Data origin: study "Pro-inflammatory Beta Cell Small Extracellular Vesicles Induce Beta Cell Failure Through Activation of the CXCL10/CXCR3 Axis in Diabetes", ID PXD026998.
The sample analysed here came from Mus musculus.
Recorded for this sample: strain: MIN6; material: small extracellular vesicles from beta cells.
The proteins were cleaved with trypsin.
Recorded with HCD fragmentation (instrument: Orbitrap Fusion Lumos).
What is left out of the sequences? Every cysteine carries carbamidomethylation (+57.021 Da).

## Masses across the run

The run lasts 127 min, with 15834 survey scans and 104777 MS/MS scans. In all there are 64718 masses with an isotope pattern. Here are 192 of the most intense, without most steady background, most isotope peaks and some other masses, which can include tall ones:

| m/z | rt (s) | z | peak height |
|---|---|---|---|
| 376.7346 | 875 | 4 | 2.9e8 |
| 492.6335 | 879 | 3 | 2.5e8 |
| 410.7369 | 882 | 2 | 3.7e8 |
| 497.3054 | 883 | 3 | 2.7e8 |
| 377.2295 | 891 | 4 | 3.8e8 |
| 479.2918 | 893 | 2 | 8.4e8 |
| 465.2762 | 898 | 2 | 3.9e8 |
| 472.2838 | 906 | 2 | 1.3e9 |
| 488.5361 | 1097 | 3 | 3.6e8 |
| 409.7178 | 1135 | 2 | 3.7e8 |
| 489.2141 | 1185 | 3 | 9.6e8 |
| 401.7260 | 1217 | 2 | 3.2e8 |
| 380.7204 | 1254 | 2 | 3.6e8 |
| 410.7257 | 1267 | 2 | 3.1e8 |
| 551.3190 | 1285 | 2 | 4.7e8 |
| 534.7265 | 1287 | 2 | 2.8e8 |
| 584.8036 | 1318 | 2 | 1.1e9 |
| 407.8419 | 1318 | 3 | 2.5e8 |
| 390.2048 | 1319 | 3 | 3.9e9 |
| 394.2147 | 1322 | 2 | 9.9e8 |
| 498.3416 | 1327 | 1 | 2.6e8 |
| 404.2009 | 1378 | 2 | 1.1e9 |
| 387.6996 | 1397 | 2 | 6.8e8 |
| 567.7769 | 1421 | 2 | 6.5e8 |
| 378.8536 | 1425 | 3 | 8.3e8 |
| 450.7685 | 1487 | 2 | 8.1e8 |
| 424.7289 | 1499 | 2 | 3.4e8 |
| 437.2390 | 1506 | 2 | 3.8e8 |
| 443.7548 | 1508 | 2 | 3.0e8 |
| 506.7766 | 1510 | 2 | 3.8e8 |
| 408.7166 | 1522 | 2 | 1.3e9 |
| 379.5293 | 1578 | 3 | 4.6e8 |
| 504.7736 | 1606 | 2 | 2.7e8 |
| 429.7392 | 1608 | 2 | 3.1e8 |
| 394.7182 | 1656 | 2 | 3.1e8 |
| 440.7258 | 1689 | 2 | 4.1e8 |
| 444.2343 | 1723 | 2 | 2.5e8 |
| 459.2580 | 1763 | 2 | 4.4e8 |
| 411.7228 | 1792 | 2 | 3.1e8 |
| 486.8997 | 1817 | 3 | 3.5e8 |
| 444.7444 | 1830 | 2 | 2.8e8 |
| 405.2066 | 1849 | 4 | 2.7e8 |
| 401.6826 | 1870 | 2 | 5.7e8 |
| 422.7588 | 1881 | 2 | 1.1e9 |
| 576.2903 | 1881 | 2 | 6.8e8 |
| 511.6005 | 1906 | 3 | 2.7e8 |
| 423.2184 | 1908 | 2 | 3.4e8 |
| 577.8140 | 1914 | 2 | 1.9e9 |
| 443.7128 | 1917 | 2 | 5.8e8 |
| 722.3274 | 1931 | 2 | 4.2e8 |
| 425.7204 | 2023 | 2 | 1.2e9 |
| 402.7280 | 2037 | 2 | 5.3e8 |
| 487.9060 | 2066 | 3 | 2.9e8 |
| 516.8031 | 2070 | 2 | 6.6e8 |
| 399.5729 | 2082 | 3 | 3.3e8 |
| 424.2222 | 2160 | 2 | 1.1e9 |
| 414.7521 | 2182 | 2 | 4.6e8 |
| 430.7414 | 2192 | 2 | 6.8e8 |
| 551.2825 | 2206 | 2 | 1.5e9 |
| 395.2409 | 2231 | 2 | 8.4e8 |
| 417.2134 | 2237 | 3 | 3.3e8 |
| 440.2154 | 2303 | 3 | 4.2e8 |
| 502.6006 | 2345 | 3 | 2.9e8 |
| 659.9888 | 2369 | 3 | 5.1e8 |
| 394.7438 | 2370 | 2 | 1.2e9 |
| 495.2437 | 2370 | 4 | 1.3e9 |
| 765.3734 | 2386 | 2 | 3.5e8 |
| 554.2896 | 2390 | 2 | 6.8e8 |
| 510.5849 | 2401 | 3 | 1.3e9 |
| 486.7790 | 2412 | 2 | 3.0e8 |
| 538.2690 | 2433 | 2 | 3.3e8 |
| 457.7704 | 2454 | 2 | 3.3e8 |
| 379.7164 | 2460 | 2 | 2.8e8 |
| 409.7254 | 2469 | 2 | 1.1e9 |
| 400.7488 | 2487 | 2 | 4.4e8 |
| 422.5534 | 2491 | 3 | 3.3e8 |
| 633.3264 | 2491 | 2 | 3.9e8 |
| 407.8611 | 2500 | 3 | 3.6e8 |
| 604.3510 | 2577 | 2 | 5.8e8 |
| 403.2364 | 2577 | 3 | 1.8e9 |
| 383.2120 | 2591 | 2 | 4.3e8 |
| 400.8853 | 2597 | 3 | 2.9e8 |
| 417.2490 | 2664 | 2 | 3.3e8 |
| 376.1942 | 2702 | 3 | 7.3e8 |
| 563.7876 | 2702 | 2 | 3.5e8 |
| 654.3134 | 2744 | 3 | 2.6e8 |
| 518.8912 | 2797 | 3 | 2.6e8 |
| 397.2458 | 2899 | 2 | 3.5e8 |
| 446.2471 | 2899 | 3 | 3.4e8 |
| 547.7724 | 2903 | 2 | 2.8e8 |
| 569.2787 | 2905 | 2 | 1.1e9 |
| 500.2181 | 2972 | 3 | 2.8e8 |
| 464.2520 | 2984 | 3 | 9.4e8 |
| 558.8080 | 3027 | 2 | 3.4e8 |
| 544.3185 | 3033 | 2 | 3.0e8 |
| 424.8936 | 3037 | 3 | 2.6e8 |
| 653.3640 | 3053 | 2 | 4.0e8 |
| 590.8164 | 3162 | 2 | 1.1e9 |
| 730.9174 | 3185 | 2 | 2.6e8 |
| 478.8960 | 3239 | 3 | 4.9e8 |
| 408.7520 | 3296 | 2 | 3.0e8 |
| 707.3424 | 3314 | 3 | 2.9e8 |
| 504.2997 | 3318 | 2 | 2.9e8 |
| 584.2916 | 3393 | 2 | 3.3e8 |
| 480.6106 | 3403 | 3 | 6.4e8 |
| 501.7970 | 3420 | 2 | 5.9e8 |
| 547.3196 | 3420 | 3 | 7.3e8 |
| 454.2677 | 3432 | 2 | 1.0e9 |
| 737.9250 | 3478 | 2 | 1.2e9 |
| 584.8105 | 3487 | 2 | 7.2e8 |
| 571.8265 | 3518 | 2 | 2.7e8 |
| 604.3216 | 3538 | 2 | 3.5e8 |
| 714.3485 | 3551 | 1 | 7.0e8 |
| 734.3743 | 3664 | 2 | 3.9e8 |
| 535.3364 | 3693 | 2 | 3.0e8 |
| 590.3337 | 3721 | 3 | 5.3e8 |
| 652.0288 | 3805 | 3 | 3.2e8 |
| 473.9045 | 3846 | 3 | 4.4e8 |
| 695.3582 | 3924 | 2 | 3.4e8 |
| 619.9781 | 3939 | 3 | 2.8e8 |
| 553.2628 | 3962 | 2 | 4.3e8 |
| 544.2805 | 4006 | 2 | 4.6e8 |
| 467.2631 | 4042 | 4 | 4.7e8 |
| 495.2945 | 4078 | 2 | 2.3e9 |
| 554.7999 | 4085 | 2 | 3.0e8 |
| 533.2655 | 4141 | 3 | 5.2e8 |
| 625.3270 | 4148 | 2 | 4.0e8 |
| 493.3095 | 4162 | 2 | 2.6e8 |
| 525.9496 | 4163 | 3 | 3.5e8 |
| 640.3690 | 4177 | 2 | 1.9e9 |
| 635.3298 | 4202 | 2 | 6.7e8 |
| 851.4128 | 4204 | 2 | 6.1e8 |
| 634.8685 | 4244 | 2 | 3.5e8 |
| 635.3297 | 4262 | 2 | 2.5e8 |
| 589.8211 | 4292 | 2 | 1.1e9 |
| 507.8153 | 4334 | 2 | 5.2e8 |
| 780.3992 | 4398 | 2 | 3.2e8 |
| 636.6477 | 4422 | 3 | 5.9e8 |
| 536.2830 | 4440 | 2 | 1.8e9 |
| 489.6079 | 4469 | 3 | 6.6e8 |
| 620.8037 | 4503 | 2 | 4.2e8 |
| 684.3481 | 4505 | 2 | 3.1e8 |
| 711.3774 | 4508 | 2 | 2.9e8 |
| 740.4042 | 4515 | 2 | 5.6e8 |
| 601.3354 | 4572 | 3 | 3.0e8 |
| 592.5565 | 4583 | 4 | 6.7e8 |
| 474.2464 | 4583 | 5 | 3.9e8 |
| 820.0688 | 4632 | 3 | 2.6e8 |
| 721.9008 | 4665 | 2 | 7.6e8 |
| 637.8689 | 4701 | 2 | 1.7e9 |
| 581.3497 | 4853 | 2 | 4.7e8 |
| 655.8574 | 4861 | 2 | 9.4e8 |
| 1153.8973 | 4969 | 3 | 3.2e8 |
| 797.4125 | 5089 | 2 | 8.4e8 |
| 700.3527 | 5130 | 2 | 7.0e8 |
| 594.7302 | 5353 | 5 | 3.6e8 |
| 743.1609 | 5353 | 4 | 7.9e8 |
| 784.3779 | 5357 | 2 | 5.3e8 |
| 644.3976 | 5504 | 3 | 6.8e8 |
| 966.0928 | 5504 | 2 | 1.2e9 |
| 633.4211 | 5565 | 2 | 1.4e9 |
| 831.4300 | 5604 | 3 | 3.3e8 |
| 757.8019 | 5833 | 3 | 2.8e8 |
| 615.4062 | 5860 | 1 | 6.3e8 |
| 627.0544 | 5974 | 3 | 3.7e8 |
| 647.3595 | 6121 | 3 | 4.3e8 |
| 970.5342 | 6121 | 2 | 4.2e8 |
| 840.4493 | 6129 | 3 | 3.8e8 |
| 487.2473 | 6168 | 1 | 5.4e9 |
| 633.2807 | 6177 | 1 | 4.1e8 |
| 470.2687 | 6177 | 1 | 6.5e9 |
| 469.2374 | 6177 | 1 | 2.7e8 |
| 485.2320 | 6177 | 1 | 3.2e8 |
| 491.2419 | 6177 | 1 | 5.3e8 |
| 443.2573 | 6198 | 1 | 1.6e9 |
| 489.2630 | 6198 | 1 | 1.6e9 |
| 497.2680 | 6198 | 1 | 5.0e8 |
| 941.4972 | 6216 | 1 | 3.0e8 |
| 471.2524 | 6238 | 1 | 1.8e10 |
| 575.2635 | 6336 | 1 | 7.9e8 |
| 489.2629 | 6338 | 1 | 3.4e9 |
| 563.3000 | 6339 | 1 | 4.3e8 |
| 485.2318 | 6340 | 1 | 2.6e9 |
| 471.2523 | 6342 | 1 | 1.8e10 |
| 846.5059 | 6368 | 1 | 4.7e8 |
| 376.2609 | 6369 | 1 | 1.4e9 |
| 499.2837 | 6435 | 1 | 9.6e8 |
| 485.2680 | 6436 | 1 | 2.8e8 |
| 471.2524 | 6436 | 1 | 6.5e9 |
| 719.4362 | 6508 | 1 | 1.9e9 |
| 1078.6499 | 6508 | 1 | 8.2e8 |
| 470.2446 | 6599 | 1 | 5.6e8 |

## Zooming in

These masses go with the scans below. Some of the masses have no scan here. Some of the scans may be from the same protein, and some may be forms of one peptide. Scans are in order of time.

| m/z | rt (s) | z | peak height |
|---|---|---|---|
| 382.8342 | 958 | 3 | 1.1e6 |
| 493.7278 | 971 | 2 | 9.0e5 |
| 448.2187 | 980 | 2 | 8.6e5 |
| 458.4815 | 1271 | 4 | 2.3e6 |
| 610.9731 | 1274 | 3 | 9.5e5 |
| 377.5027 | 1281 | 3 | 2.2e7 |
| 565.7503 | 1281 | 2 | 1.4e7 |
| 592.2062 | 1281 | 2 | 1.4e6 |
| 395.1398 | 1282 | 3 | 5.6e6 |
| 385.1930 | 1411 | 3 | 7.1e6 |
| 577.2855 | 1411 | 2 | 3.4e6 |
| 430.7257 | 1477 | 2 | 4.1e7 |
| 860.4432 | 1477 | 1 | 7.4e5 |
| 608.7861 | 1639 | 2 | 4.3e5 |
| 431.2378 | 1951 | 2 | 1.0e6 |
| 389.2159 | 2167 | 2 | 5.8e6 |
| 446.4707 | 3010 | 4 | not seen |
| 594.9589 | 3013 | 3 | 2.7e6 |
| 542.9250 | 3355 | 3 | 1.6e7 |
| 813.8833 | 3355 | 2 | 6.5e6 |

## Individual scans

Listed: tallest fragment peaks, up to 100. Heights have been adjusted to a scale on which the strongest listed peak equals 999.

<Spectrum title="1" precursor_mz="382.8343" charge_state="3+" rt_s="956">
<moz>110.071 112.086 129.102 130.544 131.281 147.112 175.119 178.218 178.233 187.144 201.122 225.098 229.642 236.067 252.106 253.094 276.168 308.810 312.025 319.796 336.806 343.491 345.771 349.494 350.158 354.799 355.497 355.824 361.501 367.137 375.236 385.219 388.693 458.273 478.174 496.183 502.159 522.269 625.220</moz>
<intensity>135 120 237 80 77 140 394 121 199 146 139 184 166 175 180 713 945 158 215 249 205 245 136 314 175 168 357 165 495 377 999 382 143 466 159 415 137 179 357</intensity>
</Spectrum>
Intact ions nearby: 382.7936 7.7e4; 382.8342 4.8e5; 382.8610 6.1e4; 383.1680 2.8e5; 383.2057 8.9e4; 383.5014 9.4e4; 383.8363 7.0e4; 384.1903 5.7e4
Call: DHNEEM[Oxidation]VTR
ID confidence: 99%
Alternative assignments: none close
From: Secretogranin-1 (Chgb, P16014)
Ion assignments: y1+ 175.119 | y2+ 276.168 | y3+ 375.236 | y4+ 522.269 | b2+ 253.094 | b3+ 367.137 | b4+ 496.183 | b5+ 625.220 | y4-CH4SO+ 458.273 | b4-H2O+ 478.174 | a2+ 225.098 | p-CH4SO+++ 361.501 | int. VT 201.122 | immonium H 110.071 | immonium R-NH3 112.086

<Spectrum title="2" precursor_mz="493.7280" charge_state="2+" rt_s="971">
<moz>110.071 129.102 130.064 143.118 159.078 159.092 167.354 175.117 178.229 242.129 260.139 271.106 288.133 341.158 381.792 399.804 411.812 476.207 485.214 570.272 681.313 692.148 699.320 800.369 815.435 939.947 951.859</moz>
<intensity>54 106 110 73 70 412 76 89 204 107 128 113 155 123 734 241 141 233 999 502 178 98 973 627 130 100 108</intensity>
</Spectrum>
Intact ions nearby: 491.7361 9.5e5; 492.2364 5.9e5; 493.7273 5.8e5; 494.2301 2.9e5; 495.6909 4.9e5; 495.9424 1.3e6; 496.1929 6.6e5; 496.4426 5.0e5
Call: WTEGGGHSR
ID confidence: 99%
Alternative assignments: none close
From: Secretogranin-1 (Chgb, P16014)
Ion assignments: y1+ 175.117 | y6+ 570.272 | y7+ 699.320 | y8+ 800.369 | b2+ 288.133 | y7-H2O+ 681.313 | y7-H2O++ 341.158 | a2+ 260.139 | p-NH3++ 485.214 | immonium H 110.071 | immonium W 159.092

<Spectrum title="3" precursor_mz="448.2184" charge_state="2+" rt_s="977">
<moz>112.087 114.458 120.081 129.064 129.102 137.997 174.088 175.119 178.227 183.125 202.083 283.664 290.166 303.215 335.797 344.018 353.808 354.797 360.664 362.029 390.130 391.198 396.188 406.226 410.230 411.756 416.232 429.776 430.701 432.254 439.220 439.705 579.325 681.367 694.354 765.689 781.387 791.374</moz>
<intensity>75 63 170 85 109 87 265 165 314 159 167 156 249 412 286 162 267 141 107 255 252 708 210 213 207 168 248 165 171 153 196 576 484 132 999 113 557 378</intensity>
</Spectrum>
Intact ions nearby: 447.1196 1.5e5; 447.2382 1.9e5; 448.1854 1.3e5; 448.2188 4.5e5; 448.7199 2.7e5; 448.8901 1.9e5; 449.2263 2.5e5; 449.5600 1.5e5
Call: NSDFEKR
ID confidence: 99%
Alternative assignments: none close
From: Secretogranin-1 (Chgb, P16014)
Ion assignments: y1+ 175.119 | y2+ 303.215 | y3+ 432.254 | y4+ 579.325 | y4++ 290.166 | y5+ 694.354 | y6+ 781.387 | y6++ 391.198 | b2+ 202.083 | a2+ 174.088 | p-NH3++ 439.705 | immonium R-NH3 112.087 | immonium F 120.081

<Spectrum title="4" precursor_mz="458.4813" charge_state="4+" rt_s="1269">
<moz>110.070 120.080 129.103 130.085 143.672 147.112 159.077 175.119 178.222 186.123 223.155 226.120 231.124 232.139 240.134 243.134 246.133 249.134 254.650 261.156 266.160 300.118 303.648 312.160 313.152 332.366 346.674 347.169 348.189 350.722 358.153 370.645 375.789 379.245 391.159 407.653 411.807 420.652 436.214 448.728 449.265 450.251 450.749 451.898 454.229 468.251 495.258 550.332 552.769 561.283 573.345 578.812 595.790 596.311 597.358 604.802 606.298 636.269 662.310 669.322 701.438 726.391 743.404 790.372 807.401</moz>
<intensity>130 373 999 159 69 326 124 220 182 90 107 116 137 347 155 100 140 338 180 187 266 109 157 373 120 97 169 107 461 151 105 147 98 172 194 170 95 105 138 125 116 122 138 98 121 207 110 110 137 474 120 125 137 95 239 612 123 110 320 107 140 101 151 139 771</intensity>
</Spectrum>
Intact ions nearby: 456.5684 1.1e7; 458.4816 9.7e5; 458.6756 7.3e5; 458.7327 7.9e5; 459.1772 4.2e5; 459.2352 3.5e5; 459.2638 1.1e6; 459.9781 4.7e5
Call: KHIEDSGEKPNTFSNK
ID confidence: 99%
Alternative assignments: none close
From: Secretogranin-1 (Chgb, P16014)
Ion assignments: y1+ 147.112 | y2+ 261.156 | y3+ 348.189 | y4+ 495.258 | y5+ 596.311 | y7+ 807.401 | y8++ 468.251 | y11++ 604.802 | y12++ 662.310 | b2+ 266.160 | b3+ 379.245 | b4++ 254.650 | b5++ 312.160 | b10++ 561.283 | y1-H2O+ 129.103 | y1-NH3+ 130.085 | y7-NH3+ 790.372 | y11-H2O++ 595.790 | b2-NH3+ 249.134 | b4-NH3++ 246.133 | b5-NH3+ 606.298 | b5-NH3++ 303.648 | b6-H2O++ 346.674 | b6-NH3++ 347.169 | b10-NH3++ 552.769 | p-NH3++++ 454.229 | int. IE 243.134 | int. PNT 313.152 | immonium H 110.070 | immonium F 120.080

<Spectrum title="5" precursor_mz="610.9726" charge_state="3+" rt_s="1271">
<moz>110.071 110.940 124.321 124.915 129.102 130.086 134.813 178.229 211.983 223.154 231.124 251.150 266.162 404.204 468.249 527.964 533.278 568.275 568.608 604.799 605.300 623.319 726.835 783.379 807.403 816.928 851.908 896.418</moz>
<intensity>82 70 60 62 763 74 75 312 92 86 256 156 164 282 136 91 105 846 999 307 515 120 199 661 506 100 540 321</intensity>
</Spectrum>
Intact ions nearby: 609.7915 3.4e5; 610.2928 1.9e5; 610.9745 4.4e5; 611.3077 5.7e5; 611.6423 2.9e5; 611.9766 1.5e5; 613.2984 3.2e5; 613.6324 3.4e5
Same neutral mass as scan 4, at another charge and at about the same time. Recurring here: scan 4's b2+, y7+, y8++ and y11++.
Call: KHIEDSGEKPNTFSNK
ID confidence: 90%
Alternative assignments: none close
From: Secretogranin-1 (Chgb, P16014)
Ion assignments: y7+ 807.403 | y7++ 404.204 | y8++ 468.249 | y11++ 604.799 | y13++ 726.835 | y14++ 783.379 | y15++ 851.908 | y15+++ 568.275 | b2+ 266.162 | b5+ 623.319 | b8+ 896.418 | y1-H2O+ 129.102 | y1-NH3+ 130.086 | p-NH3+++ 605.300 | int. HI-CO 223.154 | int. HI 251.150 | immonium H 110.071 | y15+++ iso1 568.608

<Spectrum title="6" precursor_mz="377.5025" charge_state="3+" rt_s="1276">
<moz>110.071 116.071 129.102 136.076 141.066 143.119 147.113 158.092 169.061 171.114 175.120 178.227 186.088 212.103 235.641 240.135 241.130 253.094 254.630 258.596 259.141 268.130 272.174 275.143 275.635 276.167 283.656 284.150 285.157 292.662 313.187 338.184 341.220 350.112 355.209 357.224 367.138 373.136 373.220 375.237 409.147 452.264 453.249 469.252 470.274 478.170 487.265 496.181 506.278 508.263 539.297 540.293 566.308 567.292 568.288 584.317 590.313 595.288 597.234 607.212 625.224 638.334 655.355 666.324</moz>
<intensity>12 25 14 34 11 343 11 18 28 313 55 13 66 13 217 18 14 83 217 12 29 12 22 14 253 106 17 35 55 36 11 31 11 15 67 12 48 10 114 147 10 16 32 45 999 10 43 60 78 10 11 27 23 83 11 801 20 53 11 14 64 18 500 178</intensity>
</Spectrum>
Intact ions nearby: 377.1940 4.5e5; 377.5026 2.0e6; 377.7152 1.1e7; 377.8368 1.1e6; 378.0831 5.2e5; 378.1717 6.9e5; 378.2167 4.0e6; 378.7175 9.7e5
Against scan 1, the neutral mass is about 16.00 Da lighter. Recurring here: that scan's b2+, b3+, b4+, b5+, y1+, y2+ and y3+. Moved by the same mass: scan 1's y4+ to 506.278.
Call: DHNEEMVTR
ID confidence: 90%
Alternative assignments: none close
From: Secretogranin-1 (Chgb, P16014)
Ion assignments: y1+ 175.120 | y2+ 276.167 | y3+ 375.237 | y4+ 506.278 | b2+ 253.094 | b3+ 367.138 | b4+ 496.181 | b5+ 625.224 | y1-NH3+ 158.092 | y2-NH3+ 259.141 | y3-H2O+ 357.224 | b3-NH3+ 350.112 | b4-H2O+ 478.170 | b5-H2O+ 607.212 | immonium H 110.071

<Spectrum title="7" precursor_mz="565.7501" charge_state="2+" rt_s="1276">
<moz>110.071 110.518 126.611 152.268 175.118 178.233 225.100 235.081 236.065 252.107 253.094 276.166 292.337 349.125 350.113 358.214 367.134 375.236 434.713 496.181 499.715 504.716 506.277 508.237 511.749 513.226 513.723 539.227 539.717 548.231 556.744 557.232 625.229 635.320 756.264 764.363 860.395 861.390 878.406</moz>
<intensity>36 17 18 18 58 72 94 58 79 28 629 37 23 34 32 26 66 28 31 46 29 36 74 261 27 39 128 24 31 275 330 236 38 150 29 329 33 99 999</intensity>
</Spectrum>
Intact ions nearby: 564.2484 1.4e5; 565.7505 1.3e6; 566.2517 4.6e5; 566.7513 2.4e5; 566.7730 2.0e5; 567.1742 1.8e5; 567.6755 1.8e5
Same neutral mass as scan 6, in a different charge state and at about the same time. Shared peaks include scan 6's b2+, b3+, b4+, b5+, y1+, y2+, y3+ and y4+.
Call: DHNEEMVTR
ID confidence: 99%
Alternative assignments: none close
From: Secretogranin-1 (Chgb, P16014)
Ion assignments: y1+ 175.118 | y2+ 276.166 | y3+ 375.236 | y4+ 506.277 | y5+ 635.320 | y6+ 764.363 | y7+ 878.406 | y8++ 508.237 | b2+ 253.094 | b3+ 367.134 | b4+ 496.181 | b5+ 625.229 | b6+ 756.264 | y7-H2O+ 860.395 | b2-H2O+ 235.081 | b3-H2O+ 349.125 | b3-NH3+ 350.113 | a2+ 225.100 | p-H2O++ 556.744 | p-NH3++ 557.232 | int. HN 252.107 | immonium H 110.071

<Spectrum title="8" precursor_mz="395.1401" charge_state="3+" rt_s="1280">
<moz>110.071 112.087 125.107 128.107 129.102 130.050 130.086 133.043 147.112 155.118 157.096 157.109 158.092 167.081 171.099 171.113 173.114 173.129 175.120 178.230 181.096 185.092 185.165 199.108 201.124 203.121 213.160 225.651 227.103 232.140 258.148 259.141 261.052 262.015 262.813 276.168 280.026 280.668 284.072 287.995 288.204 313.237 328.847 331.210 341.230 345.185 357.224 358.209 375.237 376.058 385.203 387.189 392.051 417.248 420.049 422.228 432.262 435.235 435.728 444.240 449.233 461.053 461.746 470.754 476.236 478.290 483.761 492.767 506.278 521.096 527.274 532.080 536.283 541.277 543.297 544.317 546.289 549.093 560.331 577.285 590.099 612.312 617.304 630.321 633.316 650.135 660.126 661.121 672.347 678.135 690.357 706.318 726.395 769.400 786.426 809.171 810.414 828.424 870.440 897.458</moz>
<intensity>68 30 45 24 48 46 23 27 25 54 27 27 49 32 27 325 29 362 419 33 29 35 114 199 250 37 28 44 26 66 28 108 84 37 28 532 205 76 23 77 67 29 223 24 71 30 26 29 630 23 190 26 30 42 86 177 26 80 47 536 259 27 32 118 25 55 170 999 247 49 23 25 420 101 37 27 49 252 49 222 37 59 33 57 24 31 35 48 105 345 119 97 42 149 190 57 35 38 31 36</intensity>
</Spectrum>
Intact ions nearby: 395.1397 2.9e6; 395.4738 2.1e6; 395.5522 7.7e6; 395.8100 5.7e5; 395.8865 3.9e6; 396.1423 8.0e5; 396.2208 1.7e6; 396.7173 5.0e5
Relative to scan 6, this peptide measures about 52.91 Da heavier. Recurring here: that scan's y1+, y2+, y3+ and y4+. Moved by the same mass: that scan's b3+ to 420.049, b4+ to 549.093, b5+ to 678.135.
Call: DHNEEMVTR plus an iron(III) ion in place of three protons (+52.911 Da), site not determined
ID confidence: 90%
Alternative assignments: none close
From: Secretogranin-1 (Chgb, P16014)
Ion assignments: y1+ 175.120 | y2+ 276.168 | y3+ 375.237 | y4+ 506.278 | b3+ 420.049 | b4+ 549.093 | b5+ 678.135 | b6+ 809.171 | y1-H2O+ 157.109 | y1-NH3+ 158.092 | y2-NH3+ 259.141 | y3-H2O+ 357.224 | y3-NH3+ 358.209 | y5-H2O+ 617.304 | b2-H2O+ 287.995 | b5-H2O+ 660.126 | a3+ 392.051 | a4+ 521.096 | immonium H 110.071 | immonium R-NH3 112.087

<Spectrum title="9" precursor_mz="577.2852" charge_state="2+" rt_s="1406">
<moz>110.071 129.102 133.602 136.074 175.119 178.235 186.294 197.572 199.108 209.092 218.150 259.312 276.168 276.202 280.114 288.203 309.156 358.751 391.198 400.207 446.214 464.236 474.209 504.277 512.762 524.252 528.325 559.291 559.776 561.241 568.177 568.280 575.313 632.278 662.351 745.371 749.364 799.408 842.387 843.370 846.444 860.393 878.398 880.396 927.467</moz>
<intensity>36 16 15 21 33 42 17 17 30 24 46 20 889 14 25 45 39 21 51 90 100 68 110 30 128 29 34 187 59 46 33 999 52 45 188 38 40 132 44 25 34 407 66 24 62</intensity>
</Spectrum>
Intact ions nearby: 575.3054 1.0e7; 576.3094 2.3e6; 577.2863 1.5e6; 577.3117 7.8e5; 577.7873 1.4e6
Call: EPGAHSALDTR
ID confidence: 99%
Alternative assignments: none close
From: Secretogranin-1 (Chgb, P16014)
Ion assignments: y1+ 175.119 | y2+ 276.168 | y3+ 391.198 | y4+ 504.277 | y5+ 575.313 | y6+ 662.351 | y7+ 799.408 | y7++ 400.207 | y9+ 927.467 | y9++ 464.236 | y10++ 512.762 | b9+ 878.398 | b2-H2O+ 209.092 | b5-H2O+ 474.209 | b6-H2O+ 561.241 | b7-H2O+ 632.278 | b8-H2O+ 745.371 | b9-H2O+ 860.393 | a2+ 199.108 | p-H2O++ 568.280 | immonium H 110.071

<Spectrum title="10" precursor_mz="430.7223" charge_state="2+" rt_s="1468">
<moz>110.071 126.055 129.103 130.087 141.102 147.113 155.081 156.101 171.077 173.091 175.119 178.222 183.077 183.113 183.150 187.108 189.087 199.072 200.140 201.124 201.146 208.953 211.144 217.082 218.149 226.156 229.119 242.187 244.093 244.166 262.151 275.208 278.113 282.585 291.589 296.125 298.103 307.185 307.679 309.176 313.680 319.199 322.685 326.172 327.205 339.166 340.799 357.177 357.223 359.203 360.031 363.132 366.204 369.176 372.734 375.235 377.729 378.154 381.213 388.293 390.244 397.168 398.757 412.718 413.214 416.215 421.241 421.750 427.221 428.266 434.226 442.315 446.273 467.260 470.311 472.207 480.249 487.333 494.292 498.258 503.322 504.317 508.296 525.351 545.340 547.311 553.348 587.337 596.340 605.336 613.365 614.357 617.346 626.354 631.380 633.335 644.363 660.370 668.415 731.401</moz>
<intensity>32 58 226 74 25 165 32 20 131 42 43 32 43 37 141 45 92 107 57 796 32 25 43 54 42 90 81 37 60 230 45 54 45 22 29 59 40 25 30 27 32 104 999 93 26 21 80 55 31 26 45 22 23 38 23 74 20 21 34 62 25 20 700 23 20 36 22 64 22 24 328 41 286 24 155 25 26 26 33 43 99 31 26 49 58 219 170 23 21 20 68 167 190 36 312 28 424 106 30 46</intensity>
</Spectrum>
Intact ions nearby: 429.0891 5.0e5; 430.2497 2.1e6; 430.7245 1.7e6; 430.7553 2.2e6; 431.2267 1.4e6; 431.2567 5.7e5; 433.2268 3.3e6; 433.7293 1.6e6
Call: ESPIDTAK
ID confidence: 99%
Alternative assignments: none close
From: Secretogranin-1 (Chgb, P16014)
Ion assignments: y1+ 147.113 | y2+ 218.149 | y3+ 319.199 | y4+ 434.226 | y5+ 547.311 | y6+ 644.363 | y6++ 322.685 | y7+ 731.401 | y7++ 366.204 | b2+ 217.082 | b4+ 427.221 | y1-H2O+ 129.103 | y1-NH3+ 130.087 | y2-H2O+ 200.140 | y2-NH3+ 201.124 | y4-H2O+ 416.215 | y6-H2O+ 626.354 | y6-H2O++ 313.680 | b2-H2O+ 199.072 | b3-H2O+ 296.125 | a2+ 189.087 | int. PID 326.172 | int. PIDTA 498.258

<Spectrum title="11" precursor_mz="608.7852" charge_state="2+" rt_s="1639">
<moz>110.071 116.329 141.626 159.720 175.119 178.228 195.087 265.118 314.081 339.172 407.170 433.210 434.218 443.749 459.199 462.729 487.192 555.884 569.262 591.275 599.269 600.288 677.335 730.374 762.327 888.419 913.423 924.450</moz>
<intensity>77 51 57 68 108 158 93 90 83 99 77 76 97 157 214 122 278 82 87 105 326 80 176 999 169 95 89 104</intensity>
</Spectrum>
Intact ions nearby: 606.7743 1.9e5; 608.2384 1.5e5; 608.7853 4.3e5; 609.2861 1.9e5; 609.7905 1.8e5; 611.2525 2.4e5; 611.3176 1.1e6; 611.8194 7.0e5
Call: YEGHPLSEER
ID confidence: 99%
Alternative assignments: none close
From: Secretogranin-1 (Chgb, P16014)
Ion assignments: y1+ 175.119 | y3+ 433.210 | y6+ 730.374 | y7++ 434.218 | y8+ 924.450 | y8++ 462.729 | b4+ 487.192 | a2+ 265.118 | a4+ 459.199 | int. GH 195.087 | immonium H 110.071

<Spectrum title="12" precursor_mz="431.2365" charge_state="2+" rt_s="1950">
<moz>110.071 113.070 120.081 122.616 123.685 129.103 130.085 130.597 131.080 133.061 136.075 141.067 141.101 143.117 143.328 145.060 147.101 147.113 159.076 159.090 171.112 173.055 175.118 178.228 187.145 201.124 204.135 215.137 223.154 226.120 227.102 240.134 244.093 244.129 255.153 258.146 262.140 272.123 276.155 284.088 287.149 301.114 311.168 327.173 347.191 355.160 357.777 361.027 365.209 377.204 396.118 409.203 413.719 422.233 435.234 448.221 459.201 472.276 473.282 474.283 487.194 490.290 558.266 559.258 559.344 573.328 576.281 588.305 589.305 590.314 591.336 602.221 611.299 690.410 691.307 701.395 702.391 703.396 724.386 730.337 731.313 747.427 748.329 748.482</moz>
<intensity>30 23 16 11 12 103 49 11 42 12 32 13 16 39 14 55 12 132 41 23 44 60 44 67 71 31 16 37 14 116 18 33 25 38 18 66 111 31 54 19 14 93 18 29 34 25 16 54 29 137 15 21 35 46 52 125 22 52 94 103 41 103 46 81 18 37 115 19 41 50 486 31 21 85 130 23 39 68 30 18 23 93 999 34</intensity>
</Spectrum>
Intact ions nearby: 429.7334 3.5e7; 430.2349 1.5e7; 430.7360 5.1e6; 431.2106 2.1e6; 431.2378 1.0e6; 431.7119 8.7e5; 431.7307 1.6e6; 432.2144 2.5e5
Call: NGVTLTEK
ID confidence: 90%
Alternative assignments: none close
From: Secretogranin-1 (Chgb, P16014)
Ion assignments: y1+ 147.113 | y2+ 276.155 | y3+ 377.204 | y4+ 490.290 | y5+ 591.336 | y6+ 690.410 | y7+ 747.427 | y1-H2O+ 129.103 | y1-NH3+ 130.085 | y2-H2O+ 258.146 | y4-H2O+ 472.276 | y5-H2O+ 573.328 | y7-H2O++ 365.209 | b4-NH3+ 355.160 | p-H2O++ 422.233

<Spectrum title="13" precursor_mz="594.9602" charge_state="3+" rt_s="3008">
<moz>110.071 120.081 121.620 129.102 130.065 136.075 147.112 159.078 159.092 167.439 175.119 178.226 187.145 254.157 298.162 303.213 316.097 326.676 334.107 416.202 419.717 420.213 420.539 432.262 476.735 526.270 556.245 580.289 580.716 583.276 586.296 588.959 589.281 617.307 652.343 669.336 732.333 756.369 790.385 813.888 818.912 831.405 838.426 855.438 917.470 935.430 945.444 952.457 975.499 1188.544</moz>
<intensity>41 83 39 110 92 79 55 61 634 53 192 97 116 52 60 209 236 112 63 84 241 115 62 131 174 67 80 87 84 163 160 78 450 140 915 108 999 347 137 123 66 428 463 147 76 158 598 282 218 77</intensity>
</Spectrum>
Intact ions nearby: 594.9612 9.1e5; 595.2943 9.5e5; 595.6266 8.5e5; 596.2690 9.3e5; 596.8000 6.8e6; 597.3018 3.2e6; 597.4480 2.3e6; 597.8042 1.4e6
Call: RPFSEDVNWGYEKR
ID confidence: 99%
Alternative assignments: none close
From: Secretogranin-1 (Chgb, P16014)
Ion assignments: y1+ 175.119 | y2+ 303.213 | y3+ 432.262 | y4++ 298.162 | y5+ 652.343 | y5++ 326.676 | y6+ 838.426 | y6++ 419.717 | y7+ 952.457 | y7++ 476.735 | y8++ 526.270 | y13++ 813.888 | b2+ 254.157 | b5+ 617.307 | b6+ 732.333 | b7+ 831.405 | b7++ 416.202 | b8+ 945.444 | b10+ 1188.544 | y7-NH3+ 935.430 | p-H2O+++ 588.959 | p-NH3+++ 589.281 | immonium F 120.081 | immonium Y 136.075 | immonium W 159.092

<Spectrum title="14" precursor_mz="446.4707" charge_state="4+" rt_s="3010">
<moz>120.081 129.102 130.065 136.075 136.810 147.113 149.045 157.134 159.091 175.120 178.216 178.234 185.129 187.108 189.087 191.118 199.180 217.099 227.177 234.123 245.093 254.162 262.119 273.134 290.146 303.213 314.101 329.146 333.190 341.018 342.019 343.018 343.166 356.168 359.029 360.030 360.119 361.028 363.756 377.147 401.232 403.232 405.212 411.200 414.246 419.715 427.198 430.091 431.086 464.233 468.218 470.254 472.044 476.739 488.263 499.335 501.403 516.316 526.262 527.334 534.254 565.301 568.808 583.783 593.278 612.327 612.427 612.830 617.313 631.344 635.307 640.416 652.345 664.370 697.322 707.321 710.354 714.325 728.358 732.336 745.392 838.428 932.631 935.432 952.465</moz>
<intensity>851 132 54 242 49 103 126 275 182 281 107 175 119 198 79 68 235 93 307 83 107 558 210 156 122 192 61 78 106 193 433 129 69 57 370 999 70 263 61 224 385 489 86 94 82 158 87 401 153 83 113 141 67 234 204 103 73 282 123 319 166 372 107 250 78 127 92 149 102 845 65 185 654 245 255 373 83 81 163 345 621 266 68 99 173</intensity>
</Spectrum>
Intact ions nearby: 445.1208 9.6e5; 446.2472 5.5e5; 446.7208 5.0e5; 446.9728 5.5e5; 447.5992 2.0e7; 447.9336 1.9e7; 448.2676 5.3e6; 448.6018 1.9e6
Same neutral mass as scan 13, at another charge and at about the same time. The peaks in common include that scan's b6+, y1+, y2+, y5+, y6+, y6++, y7+ and y7++.
Call: RPFSEDVNWGYEKR
ID confidence: 99%
Alternative assignments: none close
From: Secretogranin-1 (Chgb, P16014)
Ion assignments: y1+ 175.120 | y2+ 303.213 | y5+ 652.345 | y6+ 838.428 | y6++ 419.715 | y7+ 952.465 | y7++ 476.739 | y9++ 583.783 | b2+ 254.162 | b3+ 401.232 | b4+ 488.263 | b5+ 617.313 | b6+ 732.336 | y3-H2O+ 414.246 | y5-NH3+ 635.307 | y6-NH3++ 411.200 | y7-NH3+ 935.432 | y7-NH3++ 468.218 | b4-H2O+ 470.254 | b6-H2O+ 714.325 | int. DVN 329.146 | immonium F 120.081 | immonium Y 136.075 | immonium W 159.091

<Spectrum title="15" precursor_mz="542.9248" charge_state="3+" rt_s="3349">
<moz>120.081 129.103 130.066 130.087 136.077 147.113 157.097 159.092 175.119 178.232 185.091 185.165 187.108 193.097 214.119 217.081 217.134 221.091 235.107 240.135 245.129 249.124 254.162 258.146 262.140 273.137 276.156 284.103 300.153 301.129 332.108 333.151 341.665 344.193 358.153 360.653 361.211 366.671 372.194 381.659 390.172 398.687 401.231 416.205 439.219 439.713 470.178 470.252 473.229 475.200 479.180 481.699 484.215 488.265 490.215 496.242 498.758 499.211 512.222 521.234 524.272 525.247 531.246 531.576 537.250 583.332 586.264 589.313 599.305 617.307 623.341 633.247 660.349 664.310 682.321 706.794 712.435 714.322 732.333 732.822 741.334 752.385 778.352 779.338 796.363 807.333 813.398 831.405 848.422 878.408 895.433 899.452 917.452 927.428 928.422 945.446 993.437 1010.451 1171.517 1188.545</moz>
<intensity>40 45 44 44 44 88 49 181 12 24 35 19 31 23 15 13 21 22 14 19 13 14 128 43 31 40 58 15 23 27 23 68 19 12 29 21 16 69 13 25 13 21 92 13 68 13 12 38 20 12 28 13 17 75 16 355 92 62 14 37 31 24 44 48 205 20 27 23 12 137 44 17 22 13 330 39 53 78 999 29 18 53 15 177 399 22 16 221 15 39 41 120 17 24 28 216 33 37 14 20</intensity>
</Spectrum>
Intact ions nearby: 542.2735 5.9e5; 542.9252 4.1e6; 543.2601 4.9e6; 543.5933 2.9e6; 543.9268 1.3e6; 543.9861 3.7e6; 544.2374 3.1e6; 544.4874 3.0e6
Against scan 14, the neutral mass is about 156.10 Da lighter. Recurring here: that scan's b2+, b3+, b4+, b5+ and b6+. Shifted by that mass, divided by the ion's charge: scan 14's y2+ to 147.113 (y1+ here), y5+ to 496.242 (y4+ here), y6+ to 682.321 (y5+ here), y6++ to 341.665 (y5++ here), y7+ to 796.363 (y6+ here).
Call: RPFSEDVNWGYEK
ID confidence: 99%
Alternative assignments: none close
From: Secretogranin-1 (Chgb, P16014)
Ion assignments: y1+ 147.113 | y2+ 276.156 | y3+ 439.219 | y4+ 496.242 | y5+ 682.321 | y5++ 341.665 | y6+ 796.363 | y6++ 398.687 | y7+ 895.433 | b2+ 254.162 | b3+ 401.231 | b4+ 488.265 | b5+ 617.307 | b6+ 732.333 | b6++ 366.671 | b7+ 831.405 | b7++ 416.205 | b8+ 945.446 | b8++ 473.229 | b10+ 1188.545 | y1-H2O+ 129.103 | y1-NH3+ 130.087 | y2-H2O+ 258.146 | y5-H2O+ 664.310 | y5-NH3++ 333.151 | y6-H2O+ 778.352 | y6-NH3+ 779.338 | y6-NH3++ 390.172 | y7-NH3+ 878.408 | y8-NH3+ 993.437 | b4-H2O+ 470.252 | b5-H2O++ 300.153 | b6-H2O+ 714.322 | b6-NH3++ 358.153 | b7-H2O+ 813.398 | b8-H2O+ 927.428 | b8-NH3+ 928.422 | b10-NH3+ 1171.517 | b10-NH3++ 586.264 | a5+ 589.313 | a8+ 917.452 | p-NH3+++ 537.250 | int. GY-CO 193.097 | int. VN 214.119 | int. SE 217.081 | int. PF-CO 217.134 | int. GY 221.091 | int. FS 235.107 | int. PF 245.129 | int. NW-CO 273.137 | int. NW 301.129 | int. SED 332.108 | int. FSED 479.180 | immonium F 120.081 | immonium Y 136.077 | immonium W 159.092
Apparently also in the isolation window: SPFEVYVDK [z=2] - b2+ 185.091 | y2+ 262.140 | y3+ 361.211 | y4+ 524.272 | y5+ 623.341 | y6+ 752.385 | y7+ 899.452

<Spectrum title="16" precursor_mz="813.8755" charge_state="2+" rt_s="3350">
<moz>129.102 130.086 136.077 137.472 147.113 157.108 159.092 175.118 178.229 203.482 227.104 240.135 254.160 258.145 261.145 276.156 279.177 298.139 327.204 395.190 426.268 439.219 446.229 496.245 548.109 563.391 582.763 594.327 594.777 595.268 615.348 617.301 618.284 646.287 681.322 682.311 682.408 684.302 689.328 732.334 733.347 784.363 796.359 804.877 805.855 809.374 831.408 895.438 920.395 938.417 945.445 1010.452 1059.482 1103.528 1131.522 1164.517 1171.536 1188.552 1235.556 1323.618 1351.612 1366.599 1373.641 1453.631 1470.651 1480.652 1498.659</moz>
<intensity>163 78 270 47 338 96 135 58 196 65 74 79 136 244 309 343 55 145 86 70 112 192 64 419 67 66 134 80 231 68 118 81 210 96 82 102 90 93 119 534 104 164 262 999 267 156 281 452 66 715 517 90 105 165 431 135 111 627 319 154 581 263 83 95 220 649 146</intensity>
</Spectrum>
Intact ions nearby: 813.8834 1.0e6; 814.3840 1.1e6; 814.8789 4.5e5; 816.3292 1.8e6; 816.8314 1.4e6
The same neutral mass as scan 15, at another charge and at about the same time. Shared peaks include scan 15's b10+, y1+, y2+, y3+, y4+, y5+, y6+ and y7+.
Call: RPFSEDVNWGYEK
ID confidence: 90%
Alternative assignments: none close
From: Secretogranin-1 (Chgb, P16014)
Ion assignments: y1+ 147.113 | y2+ 276.156 | y3+ 439.219 | y4+ 496.245 | y5+ 682.311 | y6+ 796.359 | y7+ 895.438 | y8+ 1010.452 | y12+ 1470.651 | b2+ 254.160 | b5+ 617.301 | b6+ 732.334 | b7+ 831.408 | b8+ 945.445 | b9+ 1131.522 | b10+ 1188.552 | b10++ 594.777 | b11+ 1351.612 | b12+ 1480.652 | y1-H2O+ 129.102 | y1-NH3+ 130.086 | y2-H2O+ 258.145 | y12-NH3+ 1453.631 | b10-NH3+ 1171.536 | a9+ 1103.528 | a11+ 1323.618 | p-H2O++ 804.877 | immonium Y 136.077 | immonium W 159.092

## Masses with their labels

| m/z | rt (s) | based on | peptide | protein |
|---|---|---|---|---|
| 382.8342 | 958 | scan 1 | DHNEEM[Oxidation]VTR | Chgb |
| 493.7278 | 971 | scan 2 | WTEGGGHSR | Chgb |
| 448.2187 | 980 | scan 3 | NSDFEKR | Chgb |
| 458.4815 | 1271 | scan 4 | KHIEDSGEKPNTFSNK | Chgb |
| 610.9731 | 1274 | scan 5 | KHIEDSGEKPNTFSNK | Chgb |
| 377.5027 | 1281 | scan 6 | DHNEEMVTR | Chgb |
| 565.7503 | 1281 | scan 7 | DHNEEMVTR | Chgb |
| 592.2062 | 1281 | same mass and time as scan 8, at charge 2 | DHNEEMVTR + an iron(III) ion in place of three protons (+52.911 Da) (site open) | Chgb |
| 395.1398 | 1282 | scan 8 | DHNEEMVTR plus an iron(III) ion in place of three protons (+52.911 Da), site not determined | Chgb |
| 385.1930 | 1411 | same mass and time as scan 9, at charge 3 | EPGAHSALDTR | Chgb |
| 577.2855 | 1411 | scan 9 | EPGAHSALDTR | Chgb |
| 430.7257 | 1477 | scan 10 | ESPIDTAK | Chgb |
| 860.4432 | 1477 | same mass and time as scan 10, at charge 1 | ESPIDTAK | Chgb |
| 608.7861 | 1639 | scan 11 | YEGHPLSEER | Chgb |
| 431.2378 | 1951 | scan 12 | NGVTLTEK | Chgb |
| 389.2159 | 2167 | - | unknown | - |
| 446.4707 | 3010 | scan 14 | RPFSEDVNWGYEKR | Chgb |
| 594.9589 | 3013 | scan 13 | RPFSEDVNWGYEKR | Chgb |
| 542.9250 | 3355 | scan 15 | RPFSEDVNWGYEK | Chgb |
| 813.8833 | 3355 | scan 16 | RPFSEDVNWGYEK | Chgb |

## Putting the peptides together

- Scans 1, 2, 3, 4, 5, 6, 7, 8, 9, 10, 11, 12, 13, 14, 15 and 16: 10 peptides of Secretogranin-1 (Chgb, P16014). These scans cover residues 27-35, 122-130, 185-200, 302-311, 423-433, 448-455, 531-537, 553-560 and 574-587 of its 677 residues.